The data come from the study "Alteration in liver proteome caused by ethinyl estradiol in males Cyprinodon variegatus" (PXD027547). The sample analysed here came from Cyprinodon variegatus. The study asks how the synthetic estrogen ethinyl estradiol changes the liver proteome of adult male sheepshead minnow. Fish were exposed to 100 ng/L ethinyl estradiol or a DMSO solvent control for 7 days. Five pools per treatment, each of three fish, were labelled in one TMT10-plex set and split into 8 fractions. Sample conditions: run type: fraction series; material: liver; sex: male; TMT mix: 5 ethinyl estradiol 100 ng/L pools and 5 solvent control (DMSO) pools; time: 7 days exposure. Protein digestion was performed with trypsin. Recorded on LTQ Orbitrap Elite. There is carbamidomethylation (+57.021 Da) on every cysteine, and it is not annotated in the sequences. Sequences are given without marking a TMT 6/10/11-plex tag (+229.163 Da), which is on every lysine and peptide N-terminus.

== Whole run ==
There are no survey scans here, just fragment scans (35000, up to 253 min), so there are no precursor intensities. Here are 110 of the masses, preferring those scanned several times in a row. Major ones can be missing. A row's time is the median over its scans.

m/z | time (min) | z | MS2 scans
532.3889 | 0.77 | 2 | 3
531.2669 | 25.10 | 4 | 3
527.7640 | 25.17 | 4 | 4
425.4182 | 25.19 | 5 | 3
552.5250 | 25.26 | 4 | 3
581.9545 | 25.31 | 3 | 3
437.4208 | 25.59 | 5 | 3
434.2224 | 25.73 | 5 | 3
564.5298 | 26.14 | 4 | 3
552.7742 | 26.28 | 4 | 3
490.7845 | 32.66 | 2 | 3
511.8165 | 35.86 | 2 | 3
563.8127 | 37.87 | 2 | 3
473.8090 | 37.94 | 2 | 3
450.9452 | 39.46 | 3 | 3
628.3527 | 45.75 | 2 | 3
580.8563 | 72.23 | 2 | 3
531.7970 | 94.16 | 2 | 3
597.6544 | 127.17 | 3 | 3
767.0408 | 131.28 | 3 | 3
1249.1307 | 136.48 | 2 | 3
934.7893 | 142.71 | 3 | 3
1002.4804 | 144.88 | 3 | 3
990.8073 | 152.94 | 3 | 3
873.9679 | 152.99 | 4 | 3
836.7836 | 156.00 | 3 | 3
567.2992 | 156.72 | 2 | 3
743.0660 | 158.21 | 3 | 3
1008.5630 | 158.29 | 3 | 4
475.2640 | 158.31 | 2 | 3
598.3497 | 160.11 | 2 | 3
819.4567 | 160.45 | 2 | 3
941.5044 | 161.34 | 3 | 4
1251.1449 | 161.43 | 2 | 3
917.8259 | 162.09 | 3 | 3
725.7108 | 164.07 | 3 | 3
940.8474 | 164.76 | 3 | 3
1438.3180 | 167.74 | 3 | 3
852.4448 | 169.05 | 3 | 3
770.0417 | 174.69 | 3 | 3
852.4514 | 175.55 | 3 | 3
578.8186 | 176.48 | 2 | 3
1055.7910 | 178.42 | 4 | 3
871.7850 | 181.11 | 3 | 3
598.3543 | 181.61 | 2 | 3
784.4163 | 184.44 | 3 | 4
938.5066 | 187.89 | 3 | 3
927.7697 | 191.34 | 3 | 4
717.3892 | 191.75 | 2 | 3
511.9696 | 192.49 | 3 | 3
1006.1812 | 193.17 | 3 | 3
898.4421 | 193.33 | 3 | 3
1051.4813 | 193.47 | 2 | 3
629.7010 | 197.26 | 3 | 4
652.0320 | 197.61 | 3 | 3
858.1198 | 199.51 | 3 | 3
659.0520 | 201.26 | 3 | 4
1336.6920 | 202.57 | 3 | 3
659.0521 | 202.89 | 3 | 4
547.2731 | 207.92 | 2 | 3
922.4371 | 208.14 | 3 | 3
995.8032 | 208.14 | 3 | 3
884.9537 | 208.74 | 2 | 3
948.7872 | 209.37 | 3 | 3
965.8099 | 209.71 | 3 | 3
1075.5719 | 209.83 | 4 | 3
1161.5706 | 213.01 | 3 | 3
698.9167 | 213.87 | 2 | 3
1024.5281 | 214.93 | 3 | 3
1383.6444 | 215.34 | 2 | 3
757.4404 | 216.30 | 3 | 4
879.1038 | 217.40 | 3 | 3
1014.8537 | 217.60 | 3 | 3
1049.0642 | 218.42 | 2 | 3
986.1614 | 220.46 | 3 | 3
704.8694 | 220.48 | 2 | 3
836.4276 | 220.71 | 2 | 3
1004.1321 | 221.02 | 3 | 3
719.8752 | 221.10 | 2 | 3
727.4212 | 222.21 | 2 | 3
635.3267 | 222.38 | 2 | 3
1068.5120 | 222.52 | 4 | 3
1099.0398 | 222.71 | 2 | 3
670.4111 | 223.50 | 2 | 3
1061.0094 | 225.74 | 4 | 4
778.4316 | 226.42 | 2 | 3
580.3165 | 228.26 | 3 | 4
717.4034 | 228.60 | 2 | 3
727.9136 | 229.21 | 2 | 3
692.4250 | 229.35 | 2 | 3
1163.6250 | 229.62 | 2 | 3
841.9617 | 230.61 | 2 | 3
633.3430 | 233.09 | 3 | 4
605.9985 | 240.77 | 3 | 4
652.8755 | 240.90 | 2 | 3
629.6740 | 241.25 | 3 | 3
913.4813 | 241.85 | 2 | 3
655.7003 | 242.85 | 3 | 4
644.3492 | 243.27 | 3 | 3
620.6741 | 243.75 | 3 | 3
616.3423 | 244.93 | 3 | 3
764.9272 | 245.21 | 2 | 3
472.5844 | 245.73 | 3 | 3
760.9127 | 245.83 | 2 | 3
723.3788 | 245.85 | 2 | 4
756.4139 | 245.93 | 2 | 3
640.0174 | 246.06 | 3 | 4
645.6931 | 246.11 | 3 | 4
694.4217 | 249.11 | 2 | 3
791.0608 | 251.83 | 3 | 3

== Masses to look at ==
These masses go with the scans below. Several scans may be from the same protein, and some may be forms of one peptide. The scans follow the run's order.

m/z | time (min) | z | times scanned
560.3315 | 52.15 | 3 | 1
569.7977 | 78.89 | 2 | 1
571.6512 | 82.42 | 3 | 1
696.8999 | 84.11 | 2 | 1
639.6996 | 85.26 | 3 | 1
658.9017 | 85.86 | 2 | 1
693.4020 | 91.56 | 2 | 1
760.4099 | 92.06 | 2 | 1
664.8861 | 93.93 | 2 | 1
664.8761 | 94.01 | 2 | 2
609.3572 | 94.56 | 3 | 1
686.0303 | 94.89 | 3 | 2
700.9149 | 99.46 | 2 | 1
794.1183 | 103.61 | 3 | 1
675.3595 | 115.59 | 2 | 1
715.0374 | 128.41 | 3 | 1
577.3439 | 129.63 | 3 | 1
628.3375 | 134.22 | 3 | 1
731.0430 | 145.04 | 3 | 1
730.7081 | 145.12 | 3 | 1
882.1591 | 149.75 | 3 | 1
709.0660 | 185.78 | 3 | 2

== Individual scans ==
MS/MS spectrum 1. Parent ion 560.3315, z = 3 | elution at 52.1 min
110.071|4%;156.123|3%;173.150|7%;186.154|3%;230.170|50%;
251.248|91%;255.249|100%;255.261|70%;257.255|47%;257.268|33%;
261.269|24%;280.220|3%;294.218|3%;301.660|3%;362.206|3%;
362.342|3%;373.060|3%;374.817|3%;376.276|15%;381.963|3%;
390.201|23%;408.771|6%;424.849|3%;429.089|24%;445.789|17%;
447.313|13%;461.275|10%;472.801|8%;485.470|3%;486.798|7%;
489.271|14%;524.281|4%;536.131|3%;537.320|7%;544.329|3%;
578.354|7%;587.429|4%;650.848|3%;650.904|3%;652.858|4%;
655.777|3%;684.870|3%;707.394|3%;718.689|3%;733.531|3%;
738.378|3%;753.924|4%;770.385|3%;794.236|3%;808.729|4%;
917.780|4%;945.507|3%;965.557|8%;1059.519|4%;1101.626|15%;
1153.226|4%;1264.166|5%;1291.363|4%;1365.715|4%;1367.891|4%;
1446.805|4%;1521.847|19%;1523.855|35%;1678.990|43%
Peptide matches: {"KQEQEMAK": "probable"}
From: Cysteine--tRNA ligase, cytoplasmic (A0A3Q2GJB7)
What each peak is: tag ion 230.170, b1++ 294.218, y1 376.276, y2 447.313, b4++ 486.798, y3 578.354, b1 587.429, y4 707.394, b5 1101.626

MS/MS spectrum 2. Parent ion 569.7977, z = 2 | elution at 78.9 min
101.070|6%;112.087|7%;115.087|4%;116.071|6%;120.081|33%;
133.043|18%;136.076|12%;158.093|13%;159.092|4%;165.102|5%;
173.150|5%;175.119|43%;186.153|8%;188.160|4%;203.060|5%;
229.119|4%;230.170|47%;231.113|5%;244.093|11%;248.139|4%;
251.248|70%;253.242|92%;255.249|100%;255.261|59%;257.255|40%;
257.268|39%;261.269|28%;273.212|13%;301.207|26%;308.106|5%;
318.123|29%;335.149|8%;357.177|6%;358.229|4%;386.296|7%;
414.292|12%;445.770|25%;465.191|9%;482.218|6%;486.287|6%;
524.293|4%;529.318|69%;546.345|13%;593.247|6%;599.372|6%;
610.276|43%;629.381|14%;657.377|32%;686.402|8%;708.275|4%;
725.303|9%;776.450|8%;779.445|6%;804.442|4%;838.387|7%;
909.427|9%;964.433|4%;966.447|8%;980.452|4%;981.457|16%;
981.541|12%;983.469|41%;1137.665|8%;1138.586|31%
Peptide matches: {"AIDQFCR": "secure"}
From: catechol O-methyltransferase (A0A3Q2G899)
What each peak is: immonium Q 101.070, immonium R-NH3 112.087, immonium F 120.081, immonium C(cam) 133.043, y1-NH3 158.093, y1 175.119, tag ion 230.170, a1 273.212, b1 301.207, y2-NH3 318.123, y2 335.149, IDQ internal 357.177, a2 386.296, b2 414.292, y3-NH3 465.191, y3 482.218, b3 529.318, y4-NH3 593.247, y4 610.276, a4 629.381, b4 657.377, y5-NH3 708.275, y5 725.303, a5 776.450, b5 804.442, y6 838.387, parent 1138.586
Further peaks fit a co-eluting peptide: QAGLSYIR [z=2] - b3 486.287, b4 599.372, b5 686.402, y7 779.445

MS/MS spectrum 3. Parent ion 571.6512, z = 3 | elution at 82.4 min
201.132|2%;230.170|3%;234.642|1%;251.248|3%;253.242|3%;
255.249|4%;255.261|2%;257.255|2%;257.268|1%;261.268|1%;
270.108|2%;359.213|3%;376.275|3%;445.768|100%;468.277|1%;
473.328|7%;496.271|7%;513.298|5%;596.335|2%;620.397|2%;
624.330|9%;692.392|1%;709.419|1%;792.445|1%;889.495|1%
Peptide matches: {"EHQISPGDFPK": "secure"}
From: EH domain-containing protein 1 (A0A3Q2CW28)
What each peak is: tag ion 230.170, PGD internal 270.108, b1 359.213, y1 376.275, a2 468.277, y2 473.328, b2 496.271, a3 596.335, y3 620.397, b3 624.330, y5 792.445, y6 889.495

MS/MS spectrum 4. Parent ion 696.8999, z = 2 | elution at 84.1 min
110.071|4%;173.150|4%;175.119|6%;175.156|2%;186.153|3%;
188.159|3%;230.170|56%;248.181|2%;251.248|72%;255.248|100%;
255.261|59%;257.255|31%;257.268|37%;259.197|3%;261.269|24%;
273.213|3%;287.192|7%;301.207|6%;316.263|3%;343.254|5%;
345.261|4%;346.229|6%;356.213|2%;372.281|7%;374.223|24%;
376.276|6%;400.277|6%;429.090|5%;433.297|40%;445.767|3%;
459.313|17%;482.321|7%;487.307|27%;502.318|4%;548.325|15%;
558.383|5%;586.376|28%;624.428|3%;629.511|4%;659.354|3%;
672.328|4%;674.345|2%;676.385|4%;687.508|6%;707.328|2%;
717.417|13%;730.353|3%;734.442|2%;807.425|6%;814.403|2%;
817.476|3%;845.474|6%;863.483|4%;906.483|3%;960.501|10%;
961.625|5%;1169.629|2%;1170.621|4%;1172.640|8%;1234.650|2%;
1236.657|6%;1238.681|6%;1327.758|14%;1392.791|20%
Peptide matches: {"GSIVMQN(+0.98)GK": "secure"}
From: NAD(P) transhydrogenase, mitochondrial (A0A3Q2D1J0)
What each peak is: tag ion 230.170, a1 259.197, b1 287.192, a2 346.229, b2-H2O 356.213, b2 374.223, y1 376.276, y2 433.297, a3 459.313, b3 487.307, y3 548.325, a4 558.383, b4 586.376, y4-NH3 659.354, y4 676.385, b5 717.417, y5 807.425, a6 817.476, b6 845.474, y6 906.483, b7 960.501, parent 1392.791

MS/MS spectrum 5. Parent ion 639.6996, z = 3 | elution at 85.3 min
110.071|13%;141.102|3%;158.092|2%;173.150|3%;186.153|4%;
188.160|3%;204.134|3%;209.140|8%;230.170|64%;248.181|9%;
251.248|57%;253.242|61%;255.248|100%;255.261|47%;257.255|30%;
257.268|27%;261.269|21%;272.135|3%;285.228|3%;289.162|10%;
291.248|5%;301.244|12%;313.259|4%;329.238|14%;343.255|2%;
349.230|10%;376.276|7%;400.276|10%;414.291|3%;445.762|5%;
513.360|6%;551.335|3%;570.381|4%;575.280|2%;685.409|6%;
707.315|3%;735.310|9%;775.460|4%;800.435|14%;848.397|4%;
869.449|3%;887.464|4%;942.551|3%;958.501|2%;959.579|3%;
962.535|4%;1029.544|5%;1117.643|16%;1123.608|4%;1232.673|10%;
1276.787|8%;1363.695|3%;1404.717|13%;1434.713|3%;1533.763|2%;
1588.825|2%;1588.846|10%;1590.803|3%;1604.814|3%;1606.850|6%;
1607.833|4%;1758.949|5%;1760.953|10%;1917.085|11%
Peptide matches: {"VALGDDSAAIKENR": "secure"}
From: Aspartate aminotransferase (A0A3Q2CAY0)
What each peak is: y1-NH3 158.092, tag ion 230.170, y2-NH3 272.135, y2 289.162, a1 301.244, b1 329.238, b2 400.276, b3 513.360, b4 570.381, b5 685.409, y4 775.460, b6 800.435, b7-H2O 869.449, b7 887.464, y6-NH3 942.551, b8 958.501, y6 959.579, b9 1029.544, y8 1117.643, y9 1232.673, y11 1404.717, y13 1588.846, parent 1917.085

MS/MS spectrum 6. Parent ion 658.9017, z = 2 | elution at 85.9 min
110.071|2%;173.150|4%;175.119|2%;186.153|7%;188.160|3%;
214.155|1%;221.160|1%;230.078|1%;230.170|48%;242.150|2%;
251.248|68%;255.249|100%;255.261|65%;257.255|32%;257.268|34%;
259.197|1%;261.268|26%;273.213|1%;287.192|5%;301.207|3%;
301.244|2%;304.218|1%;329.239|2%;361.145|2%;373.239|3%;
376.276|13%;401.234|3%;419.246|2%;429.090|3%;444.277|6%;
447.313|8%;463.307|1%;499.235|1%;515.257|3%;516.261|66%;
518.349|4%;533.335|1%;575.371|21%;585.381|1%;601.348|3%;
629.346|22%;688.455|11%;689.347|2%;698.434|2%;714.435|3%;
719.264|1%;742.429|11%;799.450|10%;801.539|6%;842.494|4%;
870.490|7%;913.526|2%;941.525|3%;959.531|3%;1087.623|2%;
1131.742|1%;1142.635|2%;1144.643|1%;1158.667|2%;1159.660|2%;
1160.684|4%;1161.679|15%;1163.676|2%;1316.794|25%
Peptide matches: {"GNDIIGAAK": "secure"}
From: Vinculin (A0A3Q2EI91)
What each peak is: tag ion 230.170, IGA internal 242.150, a1 259.197, b1 287.192, a2 373.239, y1 376.276, b2 401.234, y2 447.313, b3-NH3 499.235, b3 516.261, y3 518.349, y4 575.371, a4 601.348, b4 629.346, y5 688.455, a5 714.435, b5 742.429, b6 799.450, y6 801.539, a7 842.494, b7 870.490, a8 913.526, b8 941.525, parent 1316.794

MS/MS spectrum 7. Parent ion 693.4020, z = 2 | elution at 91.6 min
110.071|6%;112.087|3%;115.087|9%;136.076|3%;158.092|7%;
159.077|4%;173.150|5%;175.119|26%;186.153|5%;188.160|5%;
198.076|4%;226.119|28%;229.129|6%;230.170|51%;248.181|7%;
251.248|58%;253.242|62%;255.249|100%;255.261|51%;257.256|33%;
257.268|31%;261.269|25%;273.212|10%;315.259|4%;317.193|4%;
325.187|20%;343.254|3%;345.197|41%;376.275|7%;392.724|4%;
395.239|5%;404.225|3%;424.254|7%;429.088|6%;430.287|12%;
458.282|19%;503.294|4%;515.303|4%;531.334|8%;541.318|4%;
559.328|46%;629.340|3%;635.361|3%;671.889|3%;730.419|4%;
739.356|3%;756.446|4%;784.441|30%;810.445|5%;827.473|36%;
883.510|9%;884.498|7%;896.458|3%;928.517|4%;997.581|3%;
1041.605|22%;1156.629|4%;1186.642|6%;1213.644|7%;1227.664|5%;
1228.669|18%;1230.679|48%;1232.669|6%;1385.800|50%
Peptide matches: {"DLTPQVVSAAR": "secure"}
From: Vinculin (A0A3Q2EI91)
What each peak is: immonium R-NH3 112.087, y1-NH3 158.092, y1 175.119, y2-NH3 229.129, tag ion 230.170, y3 317.193, PQV internal 325.187, b1 345.197, y4 404.225, PQVV internal 424.254, a2 430.287, b2 458.282, y5 503.294, a3 531.334, b3-H2O 541.318, b3 559.328, y7 730.419, a5 756.446, b5 784.441, y8-NH3 810.445, y8 827.473, b6 883.510, y9 928.517, y10 1041.605, parent 1385.800

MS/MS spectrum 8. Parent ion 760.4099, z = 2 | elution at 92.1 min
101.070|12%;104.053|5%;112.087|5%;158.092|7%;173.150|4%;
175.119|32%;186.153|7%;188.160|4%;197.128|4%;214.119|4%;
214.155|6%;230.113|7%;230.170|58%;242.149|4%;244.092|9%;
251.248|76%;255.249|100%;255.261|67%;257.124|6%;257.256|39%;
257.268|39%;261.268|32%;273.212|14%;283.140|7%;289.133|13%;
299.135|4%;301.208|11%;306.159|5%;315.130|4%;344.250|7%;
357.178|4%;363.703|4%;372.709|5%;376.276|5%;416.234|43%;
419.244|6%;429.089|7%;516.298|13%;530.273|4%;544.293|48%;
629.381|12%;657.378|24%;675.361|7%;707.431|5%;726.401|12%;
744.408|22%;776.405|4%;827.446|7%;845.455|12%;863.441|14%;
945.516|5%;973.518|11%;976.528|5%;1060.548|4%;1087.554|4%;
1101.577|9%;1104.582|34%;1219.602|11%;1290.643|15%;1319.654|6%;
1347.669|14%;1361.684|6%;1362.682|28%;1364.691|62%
Peptide matches: {"ADQISTQQLMR": "secure"}
From: EH domain-containing protein 1 (A0A3Q2CW28)
What each peak is: immonium Q 101.070, immonium M 104.053, immonium R-NH3 112.087, y1-NH3 158.092, y1 175.119, tag ion 230.170, a1 273.212, y2-NH3 289.133, b1 301.208, y2 306.159, DQI internal 357.178, b2 416.234, y3 419.244, a3 516.298, y4-NH3 530.273, b3 544.293, a4 629.381, b4 657.378, y5 675.361, b5-H2O 726.401, b5 744.408, y6 776.405, b6-H2O 827.446, b6 845.455, y7 863.441, a7 945.516, b7 973.518, y8 976.528, y9-NH3 1087.554, b8 1101.577, y9 1104.582, y10 1219.602

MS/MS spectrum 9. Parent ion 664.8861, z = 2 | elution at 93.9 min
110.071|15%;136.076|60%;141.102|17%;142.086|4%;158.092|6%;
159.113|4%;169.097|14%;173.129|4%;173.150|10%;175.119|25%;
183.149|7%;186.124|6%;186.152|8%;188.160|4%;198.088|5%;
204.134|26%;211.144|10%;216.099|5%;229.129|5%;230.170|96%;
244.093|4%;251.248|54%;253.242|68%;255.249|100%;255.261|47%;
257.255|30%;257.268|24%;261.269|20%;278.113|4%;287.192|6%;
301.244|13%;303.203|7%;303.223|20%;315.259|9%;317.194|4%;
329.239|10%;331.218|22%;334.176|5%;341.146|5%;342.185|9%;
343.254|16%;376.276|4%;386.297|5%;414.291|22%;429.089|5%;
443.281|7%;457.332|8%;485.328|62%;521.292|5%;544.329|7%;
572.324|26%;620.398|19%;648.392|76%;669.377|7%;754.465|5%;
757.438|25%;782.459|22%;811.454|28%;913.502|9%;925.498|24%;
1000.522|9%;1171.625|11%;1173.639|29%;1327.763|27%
Peptide matches: {"VNEPIMVAAR": "probable"}
From: Vinculin (A0A3Q2EI91)
What each peak is: y1-NH3 158.092, y1 175.119, y2-NH3 229.129, tag ion 230.170, a1 301.244, y3 317.194, b1 329.239, b2 443.281, a3 544.329, b3 572.324, b4 669.377, a5 754.465, y7 757.438, b5 782.459, b6 913.502, y9 1000.522

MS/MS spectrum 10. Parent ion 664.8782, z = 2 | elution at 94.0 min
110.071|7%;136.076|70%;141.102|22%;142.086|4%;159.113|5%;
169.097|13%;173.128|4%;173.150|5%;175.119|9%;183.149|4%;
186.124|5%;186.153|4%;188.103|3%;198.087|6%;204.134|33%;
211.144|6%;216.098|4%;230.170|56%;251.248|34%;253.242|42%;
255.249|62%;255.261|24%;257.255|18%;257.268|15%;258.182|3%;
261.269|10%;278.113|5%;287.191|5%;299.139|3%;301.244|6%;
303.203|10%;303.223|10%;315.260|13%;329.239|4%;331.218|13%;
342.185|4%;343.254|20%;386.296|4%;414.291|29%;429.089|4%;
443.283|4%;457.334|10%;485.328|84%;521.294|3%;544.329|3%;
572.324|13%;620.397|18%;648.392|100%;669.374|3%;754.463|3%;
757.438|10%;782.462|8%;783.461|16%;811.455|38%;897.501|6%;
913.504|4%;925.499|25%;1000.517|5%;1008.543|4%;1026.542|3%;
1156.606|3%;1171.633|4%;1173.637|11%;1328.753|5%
Same precursor as scan 9 and at about the same time. Recurring here: that scan's b2, b3, b4, b5, b6, y1, y7 and y9.
Peptide matches: {"VNEPIMVAAR": "probable"}
From: Vinculin (A0A3Q2EI91)
What each peak is: y1 175.119, tag ion 230.170, a1 301.244, b1 329.239, b2 443.283, a3 544.329, b3 572.324, b4 669.374, a5 754.463, y7 757.438, b5 782.462, b6 913.504, y9 1000.517, parent 1328.753

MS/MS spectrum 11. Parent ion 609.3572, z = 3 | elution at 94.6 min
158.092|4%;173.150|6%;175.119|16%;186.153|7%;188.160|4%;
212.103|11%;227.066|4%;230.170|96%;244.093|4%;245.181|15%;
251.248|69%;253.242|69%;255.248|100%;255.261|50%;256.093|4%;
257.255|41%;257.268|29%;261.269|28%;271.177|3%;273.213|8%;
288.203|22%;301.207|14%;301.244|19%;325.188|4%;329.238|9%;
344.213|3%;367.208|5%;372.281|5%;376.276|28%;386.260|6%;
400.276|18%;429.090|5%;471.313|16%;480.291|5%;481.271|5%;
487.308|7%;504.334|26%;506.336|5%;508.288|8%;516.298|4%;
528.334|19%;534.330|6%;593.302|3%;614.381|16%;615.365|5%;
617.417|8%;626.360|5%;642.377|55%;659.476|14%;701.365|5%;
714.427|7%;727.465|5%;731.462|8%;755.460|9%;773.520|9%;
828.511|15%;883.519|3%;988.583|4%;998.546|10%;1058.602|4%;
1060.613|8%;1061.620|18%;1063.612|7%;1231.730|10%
Peptide matches: {"AVAGNIQDPNLQK": "secure"}
From: Vinculin (A0A3Q2EI91)
What each peak is: tag ion 230.170, a1 273.213, b1 301.207, PNL internal 325.188, a2 372.281, y1 376.276, b2 400.276, b3 471.313, y2-NH3 487.308, y2 504.334, b4 528.334, a5 614.381, y3 617.417, b5 642.377, y4-NH3 714.427, a6 727.465, y4 731.462, b6 755.460, y5 828.511, b7 883.519, b8 998.546

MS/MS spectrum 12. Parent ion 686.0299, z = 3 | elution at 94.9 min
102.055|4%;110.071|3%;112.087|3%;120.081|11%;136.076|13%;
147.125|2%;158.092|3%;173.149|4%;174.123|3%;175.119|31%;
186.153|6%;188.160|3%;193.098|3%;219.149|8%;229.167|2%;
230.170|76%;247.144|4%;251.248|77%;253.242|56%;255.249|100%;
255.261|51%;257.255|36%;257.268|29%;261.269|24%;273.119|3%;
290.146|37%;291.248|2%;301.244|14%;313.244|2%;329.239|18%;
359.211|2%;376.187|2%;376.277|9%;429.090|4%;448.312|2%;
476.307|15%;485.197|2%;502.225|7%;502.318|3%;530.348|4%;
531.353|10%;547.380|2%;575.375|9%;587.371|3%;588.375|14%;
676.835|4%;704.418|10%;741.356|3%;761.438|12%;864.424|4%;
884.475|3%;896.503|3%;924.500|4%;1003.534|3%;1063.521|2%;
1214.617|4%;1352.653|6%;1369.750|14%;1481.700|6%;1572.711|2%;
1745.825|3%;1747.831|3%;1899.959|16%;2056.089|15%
Peptide matches: {"VFVEGYESGKPDDR": "secure"}
From: Tyrosine--tRNA ligase (A0A3Q2FZ91)
What each peak is: immonium E 102.055, immonium R-NH3 112.087, immonium F 120.081, immonium Y 136.076, y1-NH3 158.092, y1 175.119, tag ion 230.170, y2-NH3 273.119, y2 290.146, a1 301.244, b1 329.239, FVE internal 376.187, a2 448.312, b2 476.307, y4-NH3 485.197, y4 502.225, SGK internal 502.318, a3 547.380, b3 575.375, y10++ 676.835, b4 704.418, y11++ 741.356, b5 761.438, y13++ 864.424, a6 896.503, b6 924.500, y7 1003.534, y10 1352.653, y11 1481.700

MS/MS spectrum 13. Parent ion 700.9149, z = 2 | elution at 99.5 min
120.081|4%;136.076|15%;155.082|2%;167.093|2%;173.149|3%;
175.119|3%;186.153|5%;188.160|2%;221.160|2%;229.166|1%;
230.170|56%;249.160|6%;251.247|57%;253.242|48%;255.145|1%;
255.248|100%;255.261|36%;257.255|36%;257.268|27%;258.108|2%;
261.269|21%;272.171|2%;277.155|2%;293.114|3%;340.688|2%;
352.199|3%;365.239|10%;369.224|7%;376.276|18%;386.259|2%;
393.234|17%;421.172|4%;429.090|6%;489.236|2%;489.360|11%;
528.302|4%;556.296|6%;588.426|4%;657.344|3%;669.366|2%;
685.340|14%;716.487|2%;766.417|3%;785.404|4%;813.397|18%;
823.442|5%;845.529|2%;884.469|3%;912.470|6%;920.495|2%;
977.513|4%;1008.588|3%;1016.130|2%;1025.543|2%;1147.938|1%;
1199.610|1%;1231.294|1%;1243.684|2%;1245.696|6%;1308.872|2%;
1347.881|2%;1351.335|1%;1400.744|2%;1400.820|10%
Peptide matches: {"YYEQVIK": "secure"}
From: Tyrosine--tRNA ligase (A0A3Q2FZ91)
What each peak is: immonium Y 136.076, tag ion 230.170, a1 365.239, y1 376.276, b1 393.234, YEQ internal 421.172, y2 489.360, a2 528.302, b2 556.296, y3 588.426, a3 657.344, b3 685.340, y4 716.487, a4 785.404, b4 813.397, y5 845.529, a5 884.469, b5 912.470, y6 1008.588, b6 1025.543, parent 1400.820

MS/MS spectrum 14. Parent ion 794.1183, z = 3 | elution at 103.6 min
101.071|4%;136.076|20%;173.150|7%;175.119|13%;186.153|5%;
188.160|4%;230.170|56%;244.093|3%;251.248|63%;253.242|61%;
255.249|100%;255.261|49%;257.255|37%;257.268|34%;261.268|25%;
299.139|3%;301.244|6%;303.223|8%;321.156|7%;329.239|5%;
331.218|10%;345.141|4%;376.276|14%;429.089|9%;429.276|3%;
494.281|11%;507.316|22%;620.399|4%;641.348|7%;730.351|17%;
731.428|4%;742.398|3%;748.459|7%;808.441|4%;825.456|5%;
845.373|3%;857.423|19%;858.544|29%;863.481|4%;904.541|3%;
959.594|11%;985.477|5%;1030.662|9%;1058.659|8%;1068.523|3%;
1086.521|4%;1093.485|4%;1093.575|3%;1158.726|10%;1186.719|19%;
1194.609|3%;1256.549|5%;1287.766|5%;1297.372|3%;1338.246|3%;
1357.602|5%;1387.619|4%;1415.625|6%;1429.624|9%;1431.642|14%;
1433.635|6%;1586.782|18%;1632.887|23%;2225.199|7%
Peptide matches: {"VGKDTVQTTEDQIMK": "secure"}
From: Vinculin (A0A3Q2EI91)
What each peak is: immonium Q 101.071, tag ion 230.170, a1 301.244, b1 329.239, y1 376.276, y2 507.316, y3 620.399, y4-NH3 731.428, y4 748.459, b4 858.544, y5 863.481, b5 959.594, a6 1030.662, b6 1058.659, y7 1093.575, a7 1158.726, b7 1186.719, b8 1287.766, b11 1632.887

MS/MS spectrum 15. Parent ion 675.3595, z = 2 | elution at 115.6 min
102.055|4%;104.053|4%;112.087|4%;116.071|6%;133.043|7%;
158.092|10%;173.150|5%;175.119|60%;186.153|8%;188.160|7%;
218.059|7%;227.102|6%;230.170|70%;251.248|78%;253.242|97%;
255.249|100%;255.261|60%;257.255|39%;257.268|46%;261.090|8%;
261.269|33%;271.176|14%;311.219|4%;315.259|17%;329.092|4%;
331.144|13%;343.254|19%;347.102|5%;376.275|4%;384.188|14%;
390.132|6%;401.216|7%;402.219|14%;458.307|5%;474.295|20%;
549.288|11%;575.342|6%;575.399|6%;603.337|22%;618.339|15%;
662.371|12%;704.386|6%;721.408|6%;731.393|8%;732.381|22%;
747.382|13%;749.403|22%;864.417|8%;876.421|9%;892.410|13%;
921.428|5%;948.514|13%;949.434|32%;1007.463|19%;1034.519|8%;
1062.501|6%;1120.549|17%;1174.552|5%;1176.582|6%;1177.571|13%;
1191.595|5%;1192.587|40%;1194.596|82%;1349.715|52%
Peptide matches: {"LMEECGLLR": "secure"}
From: catechol O-methyltransferase (A0A3Q2G899)
What each peak is: immonium E 102.055, immonium M 104.053, immonium R-NH3 112.087, immonium C(cam) 133.043, y1-NH3 158.092, y1 175.119, tag ion 230.170, y2-NH3 271.176, a1 315.259, ECG-H2O internal 329.092, CGL internal 331.144, b1 343.254, ECG internal 347.102, MEE internal 390.132, y4 458.307, b2 474.295, a3 575.342, b3 603.337, y5 618.339, a4 704.386, b4 732.381, y6 747.382, a5 864.417, y7 876.421, b5 892.410, b6 949.434, y8 1007.463, parent 1349.715
Further peaks fit a co-eluting peptide: GDFLSISPER [z=2] - y3 401.216, b2 402.219, b3 549.288, b4 662.371, b5 749.403, y8 948.514

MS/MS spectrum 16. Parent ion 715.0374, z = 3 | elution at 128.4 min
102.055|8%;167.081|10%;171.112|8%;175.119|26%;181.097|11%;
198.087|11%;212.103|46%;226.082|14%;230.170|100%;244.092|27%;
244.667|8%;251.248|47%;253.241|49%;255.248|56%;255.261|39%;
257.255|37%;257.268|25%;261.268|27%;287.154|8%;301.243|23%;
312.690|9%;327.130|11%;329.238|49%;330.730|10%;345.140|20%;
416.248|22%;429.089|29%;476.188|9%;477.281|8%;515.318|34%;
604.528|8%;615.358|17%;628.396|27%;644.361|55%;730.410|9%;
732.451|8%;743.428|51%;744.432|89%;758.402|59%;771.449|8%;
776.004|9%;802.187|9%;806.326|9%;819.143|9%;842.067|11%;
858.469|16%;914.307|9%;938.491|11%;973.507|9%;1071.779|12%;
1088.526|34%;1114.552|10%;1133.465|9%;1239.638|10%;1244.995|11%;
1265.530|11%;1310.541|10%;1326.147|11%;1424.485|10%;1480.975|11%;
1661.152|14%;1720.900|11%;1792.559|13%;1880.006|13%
Peptide matches: {"WIDNPTVDDSGVGQAAIR": "secure"}
From: Vinculin (A0A3Q2EI91)
What each peak is: y1 175.119, tag ion 230.170, b1 416.248, y6 615.358, b3 644.361, a4 730.410, b4 758.402, y8 771.449, y9 858.469, b6-H2O 938.491, y10 973.507, y11 1088.526

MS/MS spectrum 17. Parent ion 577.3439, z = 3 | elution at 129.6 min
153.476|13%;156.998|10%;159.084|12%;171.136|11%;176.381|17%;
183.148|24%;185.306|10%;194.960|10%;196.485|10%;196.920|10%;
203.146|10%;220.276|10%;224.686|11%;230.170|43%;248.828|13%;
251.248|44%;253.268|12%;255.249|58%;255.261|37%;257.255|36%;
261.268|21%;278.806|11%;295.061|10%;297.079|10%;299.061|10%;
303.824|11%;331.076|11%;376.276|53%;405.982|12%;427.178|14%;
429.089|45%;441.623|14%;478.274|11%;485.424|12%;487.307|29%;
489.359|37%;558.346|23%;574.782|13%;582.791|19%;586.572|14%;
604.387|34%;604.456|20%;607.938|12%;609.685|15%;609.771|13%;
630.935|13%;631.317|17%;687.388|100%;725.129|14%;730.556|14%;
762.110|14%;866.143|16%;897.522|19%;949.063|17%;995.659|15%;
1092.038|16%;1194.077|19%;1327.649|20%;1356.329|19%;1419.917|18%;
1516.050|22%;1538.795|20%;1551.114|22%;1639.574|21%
Peptide matches: {"SLGAEPLEVDIK with an M+1 precursor": "secure"}
From: NAD(P) transhydrogenase, mitochondrial (A0A3Q2D1J0)
What each peak is: tag ion 230.170, y1 376.276, b3 487.307, y2 489.359, b4 558.346, y3 604.387, b5 687.388, b7 897.522

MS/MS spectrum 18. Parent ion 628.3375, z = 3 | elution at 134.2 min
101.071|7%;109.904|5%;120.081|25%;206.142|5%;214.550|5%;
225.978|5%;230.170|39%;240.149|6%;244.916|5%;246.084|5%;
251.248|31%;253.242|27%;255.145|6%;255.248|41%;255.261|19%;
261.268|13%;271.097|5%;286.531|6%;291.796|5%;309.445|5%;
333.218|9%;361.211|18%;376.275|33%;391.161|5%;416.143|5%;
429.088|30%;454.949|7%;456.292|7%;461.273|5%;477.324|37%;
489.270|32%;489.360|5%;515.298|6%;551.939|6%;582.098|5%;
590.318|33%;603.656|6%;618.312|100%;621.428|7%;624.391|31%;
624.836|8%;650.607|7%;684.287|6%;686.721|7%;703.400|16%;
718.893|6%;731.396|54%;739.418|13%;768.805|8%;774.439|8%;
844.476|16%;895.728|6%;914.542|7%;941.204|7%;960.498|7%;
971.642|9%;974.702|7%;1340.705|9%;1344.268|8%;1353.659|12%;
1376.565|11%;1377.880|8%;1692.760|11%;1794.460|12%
Peptide matches: {"MQELLN(+0.98)GQDFTK": "probable", "MQELLNGQ(+0.98)DFTK": "outside chance"}
From: EH domain-containing protein 1 (A0A3Q2CW28)
What each peak is for the leading candidate: immonium Q 101.071, immonium F 120.081, tag ion 230.170, a1 333.218, b1 361.211, y1 376.275, QDF internal 391.161, N(+0.98)GQD internal 416.143, a2 461.273, y2 477.324, b2 489.270, a3 590.318, b3 618.312, y3 624.391, y9-NH3++ 624.836, a4 703.400, b4 731.396, y4 739.418, b5 844.476

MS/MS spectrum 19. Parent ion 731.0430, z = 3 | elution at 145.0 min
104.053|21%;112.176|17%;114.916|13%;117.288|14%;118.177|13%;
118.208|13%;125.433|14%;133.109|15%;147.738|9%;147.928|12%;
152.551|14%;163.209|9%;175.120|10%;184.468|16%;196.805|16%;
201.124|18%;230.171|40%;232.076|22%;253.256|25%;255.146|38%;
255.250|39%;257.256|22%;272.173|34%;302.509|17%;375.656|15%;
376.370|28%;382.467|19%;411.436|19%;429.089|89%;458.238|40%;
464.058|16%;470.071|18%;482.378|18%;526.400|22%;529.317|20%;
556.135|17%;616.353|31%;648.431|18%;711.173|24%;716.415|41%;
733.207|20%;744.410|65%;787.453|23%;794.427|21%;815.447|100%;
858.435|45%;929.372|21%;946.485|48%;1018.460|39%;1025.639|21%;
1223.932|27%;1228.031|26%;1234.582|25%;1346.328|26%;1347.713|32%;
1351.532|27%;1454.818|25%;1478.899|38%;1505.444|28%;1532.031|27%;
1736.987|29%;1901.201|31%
Peptide matches: {"GIESQAMLLCASIEGEPR with an M+1 precursor": "secure"}
From: Tyrosine--tRNA ligase (A0A3Q2FZ91)
What each peak is: immonium M 104.053, y1 175.120, tag ion 230.171, y2-NH3 255.146, y2 272.173, y4 458.238, b3 529.317, b4 616.353, a5 716.415, b5 744.410, a6 787.453, b6 815.447, y8 858.435, b7 946.485, y9 1018.460

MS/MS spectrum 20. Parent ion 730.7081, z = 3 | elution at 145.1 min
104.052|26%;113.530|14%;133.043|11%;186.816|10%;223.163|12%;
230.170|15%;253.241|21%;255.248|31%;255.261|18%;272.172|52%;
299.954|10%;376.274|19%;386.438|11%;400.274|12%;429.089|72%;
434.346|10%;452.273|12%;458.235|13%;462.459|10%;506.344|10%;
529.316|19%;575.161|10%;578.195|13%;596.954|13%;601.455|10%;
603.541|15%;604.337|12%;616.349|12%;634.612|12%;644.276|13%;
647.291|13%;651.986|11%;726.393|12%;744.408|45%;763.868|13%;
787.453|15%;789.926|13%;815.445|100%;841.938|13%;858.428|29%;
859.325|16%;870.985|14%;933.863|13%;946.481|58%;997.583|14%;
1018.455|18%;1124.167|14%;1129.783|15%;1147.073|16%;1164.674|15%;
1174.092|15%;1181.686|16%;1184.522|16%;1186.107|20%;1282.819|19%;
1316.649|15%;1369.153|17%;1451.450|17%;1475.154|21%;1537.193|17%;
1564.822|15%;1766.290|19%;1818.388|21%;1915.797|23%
Peptide matches: {"GIESQAMLLCASIEGEPR": "secure"}
From: Tyrosine--tRNA ligase (A0A3Q2FZ91)
What each peak is: immonium M 104.052, immonium C(cam) 133.043, tag ion 230.170, y2 272.172, b2 400.274, y4 458.235, b3 529.316, b4 616.349, b5-H2O 726.393, b5 744.408, a6 787.453, b6 815.445, y8 858.428, b7 946.481, y9 1018.455

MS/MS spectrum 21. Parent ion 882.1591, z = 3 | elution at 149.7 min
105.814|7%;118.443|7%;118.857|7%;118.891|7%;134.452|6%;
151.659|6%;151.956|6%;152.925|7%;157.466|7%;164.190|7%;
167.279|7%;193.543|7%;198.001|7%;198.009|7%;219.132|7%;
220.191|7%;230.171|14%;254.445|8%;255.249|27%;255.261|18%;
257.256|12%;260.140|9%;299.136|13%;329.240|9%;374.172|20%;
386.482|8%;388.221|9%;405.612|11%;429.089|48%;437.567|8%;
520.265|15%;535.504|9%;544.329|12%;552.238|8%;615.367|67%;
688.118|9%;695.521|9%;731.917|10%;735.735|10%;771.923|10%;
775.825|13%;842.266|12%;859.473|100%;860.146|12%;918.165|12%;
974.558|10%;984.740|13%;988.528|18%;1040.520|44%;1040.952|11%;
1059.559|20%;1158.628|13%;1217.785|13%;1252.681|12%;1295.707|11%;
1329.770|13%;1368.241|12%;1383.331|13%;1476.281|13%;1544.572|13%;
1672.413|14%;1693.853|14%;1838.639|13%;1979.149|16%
Peptide matches: {"INSAPFEAVVVTNTIPQEEK": "probable"}
From: ribose-phosphate diphosphokinase (A0A3Q2EJA5)
What each peak is: tag ion 230.171, PFE internal 374.172, b3 544.329, b4 615.367, b6 859.473, b7 988.528, b8 1059.559, b9 1158.628

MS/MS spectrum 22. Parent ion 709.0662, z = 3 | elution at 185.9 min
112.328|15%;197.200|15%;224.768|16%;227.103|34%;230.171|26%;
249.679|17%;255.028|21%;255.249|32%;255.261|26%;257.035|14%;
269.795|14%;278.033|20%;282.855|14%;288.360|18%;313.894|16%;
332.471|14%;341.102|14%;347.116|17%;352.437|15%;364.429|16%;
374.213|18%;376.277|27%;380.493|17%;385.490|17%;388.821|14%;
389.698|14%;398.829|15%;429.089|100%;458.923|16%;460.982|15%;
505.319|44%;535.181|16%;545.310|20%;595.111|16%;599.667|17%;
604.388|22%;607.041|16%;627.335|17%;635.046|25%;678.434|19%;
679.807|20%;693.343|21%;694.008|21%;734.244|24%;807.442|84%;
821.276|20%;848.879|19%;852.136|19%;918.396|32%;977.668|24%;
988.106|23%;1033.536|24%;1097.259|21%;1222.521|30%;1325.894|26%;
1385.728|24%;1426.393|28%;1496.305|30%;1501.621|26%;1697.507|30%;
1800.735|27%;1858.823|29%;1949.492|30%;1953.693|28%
Peptide matches: {"VSEYVPEIVEFVEK": "probable"}
From: Cysteine--tRNA ligase, cytoplasmic (A0A3Q2GJB7)
What each peak is: tag ion 230.171, y1 376.277, y2 505.319, b3 545.310, y3 604.388, b5 807.442, b7 1033.536

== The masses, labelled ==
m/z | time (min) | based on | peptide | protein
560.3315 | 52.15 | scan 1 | KQEQEMAK | Cysteine--tRNA ligase, cytoplasmic (A0A3Q2GJB7)
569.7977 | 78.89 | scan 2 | AIDQFCR | catechol O-methyltransferase (A0A3Q2G899)
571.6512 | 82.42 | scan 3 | EHQISPGDFPK | EH domain-containing protein 1 (A0A3Q2CW28)
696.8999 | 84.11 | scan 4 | GSIVMQN(+0.98)GK | NAD(P) transhydrogenase, mitochondrial (A0A3Q2D1J0)
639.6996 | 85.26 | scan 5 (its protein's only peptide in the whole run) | VALGDDSAAIKENR | Aspartate aminotransferase (A0A3Q2CAY0) (rests on one peptide)
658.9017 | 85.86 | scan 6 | GNDIIGAAK | Vinculin (A0A3Q2EI91)
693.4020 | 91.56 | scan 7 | DLTPQVVSAAR | Vinculin (A0A3Q2EI91)
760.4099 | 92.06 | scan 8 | ADQISTQQLMR | EH domain-containing protein 1 (A0A3Q2CW28)
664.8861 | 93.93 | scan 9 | VNEPIMVAAR | Vinculin (A0A3Q2EI91)
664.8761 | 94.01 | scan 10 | VNEPIMVAAR | Vinculin (A0A3Q2EI91)
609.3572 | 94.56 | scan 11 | AVAGNIQDPNLQK | Vinculin (A0A3Q2EI91)
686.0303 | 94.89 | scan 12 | VFVEGYESGKPDDR | Tyrosine--tRNA ligase (A0A3Q2FZ91)
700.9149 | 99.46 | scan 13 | YYEQVIK | Tyrosine--tRNA ligase (A0A3Q2FZ91)
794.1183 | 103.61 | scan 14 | VGKDTVQTTEDQIMK | Vinculin (A0A3Q2EI91)
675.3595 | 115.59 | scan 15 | LMEECGLLR | catechol O-methyltransferase (A0A3Q2G899)
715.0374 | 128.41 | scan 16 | WIDNPTVDDSGVGQAAIR | Vinculin (A0A3Q2EI91)
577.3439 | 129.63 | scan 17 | SLGAEPLEVDIK with an M+1 precursor | NAD(P) transhydrogenase, mitochondrial (A0A3Q2D1J0)
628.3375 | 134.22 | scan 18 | MQELLN(+0.98)GQDFTK | EH domain-containing protein 1 (A0A3Q2CW28)
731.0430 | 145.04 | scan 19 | GIESQAMLLCASIEGEPR with an M+1 precursor | Tyrosine--tRNA ligase (A0A3Q2FZ91)
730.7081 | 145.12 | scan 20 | GIESQAMLLCASIEGEPR | Tyrosine--tRNA ligase (A0A3Q2FZ91)
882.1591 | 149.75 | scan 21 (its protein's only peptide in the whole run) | INSAPFEAVVVTNTIPQEEK | ribose-phosphate diphosphokinase (A0A3Q2EJA5) (rests on one peptide)
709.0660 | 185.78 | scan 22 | VSEYVPEIVEFVEK | Cysteine--tRNA ligase, cytoplasmic (A0A3Q2GJB7)

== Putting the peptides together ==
- Scans 1 and 22: 2 peptides of Cysteine--tRNA ligase, cytoplasmic (A0A3Q2GJB7). These scans cover residues 334-347 and 763-770 of its 837 residues.
- Scans 2 and 15: 2 peptides of catechol O-methyltransferase (A0A3Q2G899). These scans cover residues 78-84 and 203-211 of its 264 residues.
- Scans 3, 8 and 18: 3 peptides of EH domain-containing protein 1 (A0A3Q2CW28). These scans cover residues 216-226, 340-350 and 354-365 of its 532 residues.
- Scans 4 and 17: 2 peptides of NAD(P) transhydrogenase, mitochondrial (A0A3Q2D1J0). These scans cover residues 269-280 and 426-434 of its 1087 residues.
- Scans 6, 7, 9, 10, 11, 14 and 16: 6 peptides of Vinculin (A0A3Q2EI91). These scans cover residues 57-71, 503-520, 670-680, 803-815, 894-903 and 916-924 of its 1066 residues.
- Scans 12, 13, 19 and 20: 3 peptides of Tyrosine--tRNA ligase (A0A3Q2FZ91). These scans cover residues 96-102, 434-451 and 468-481 of its 529 residues.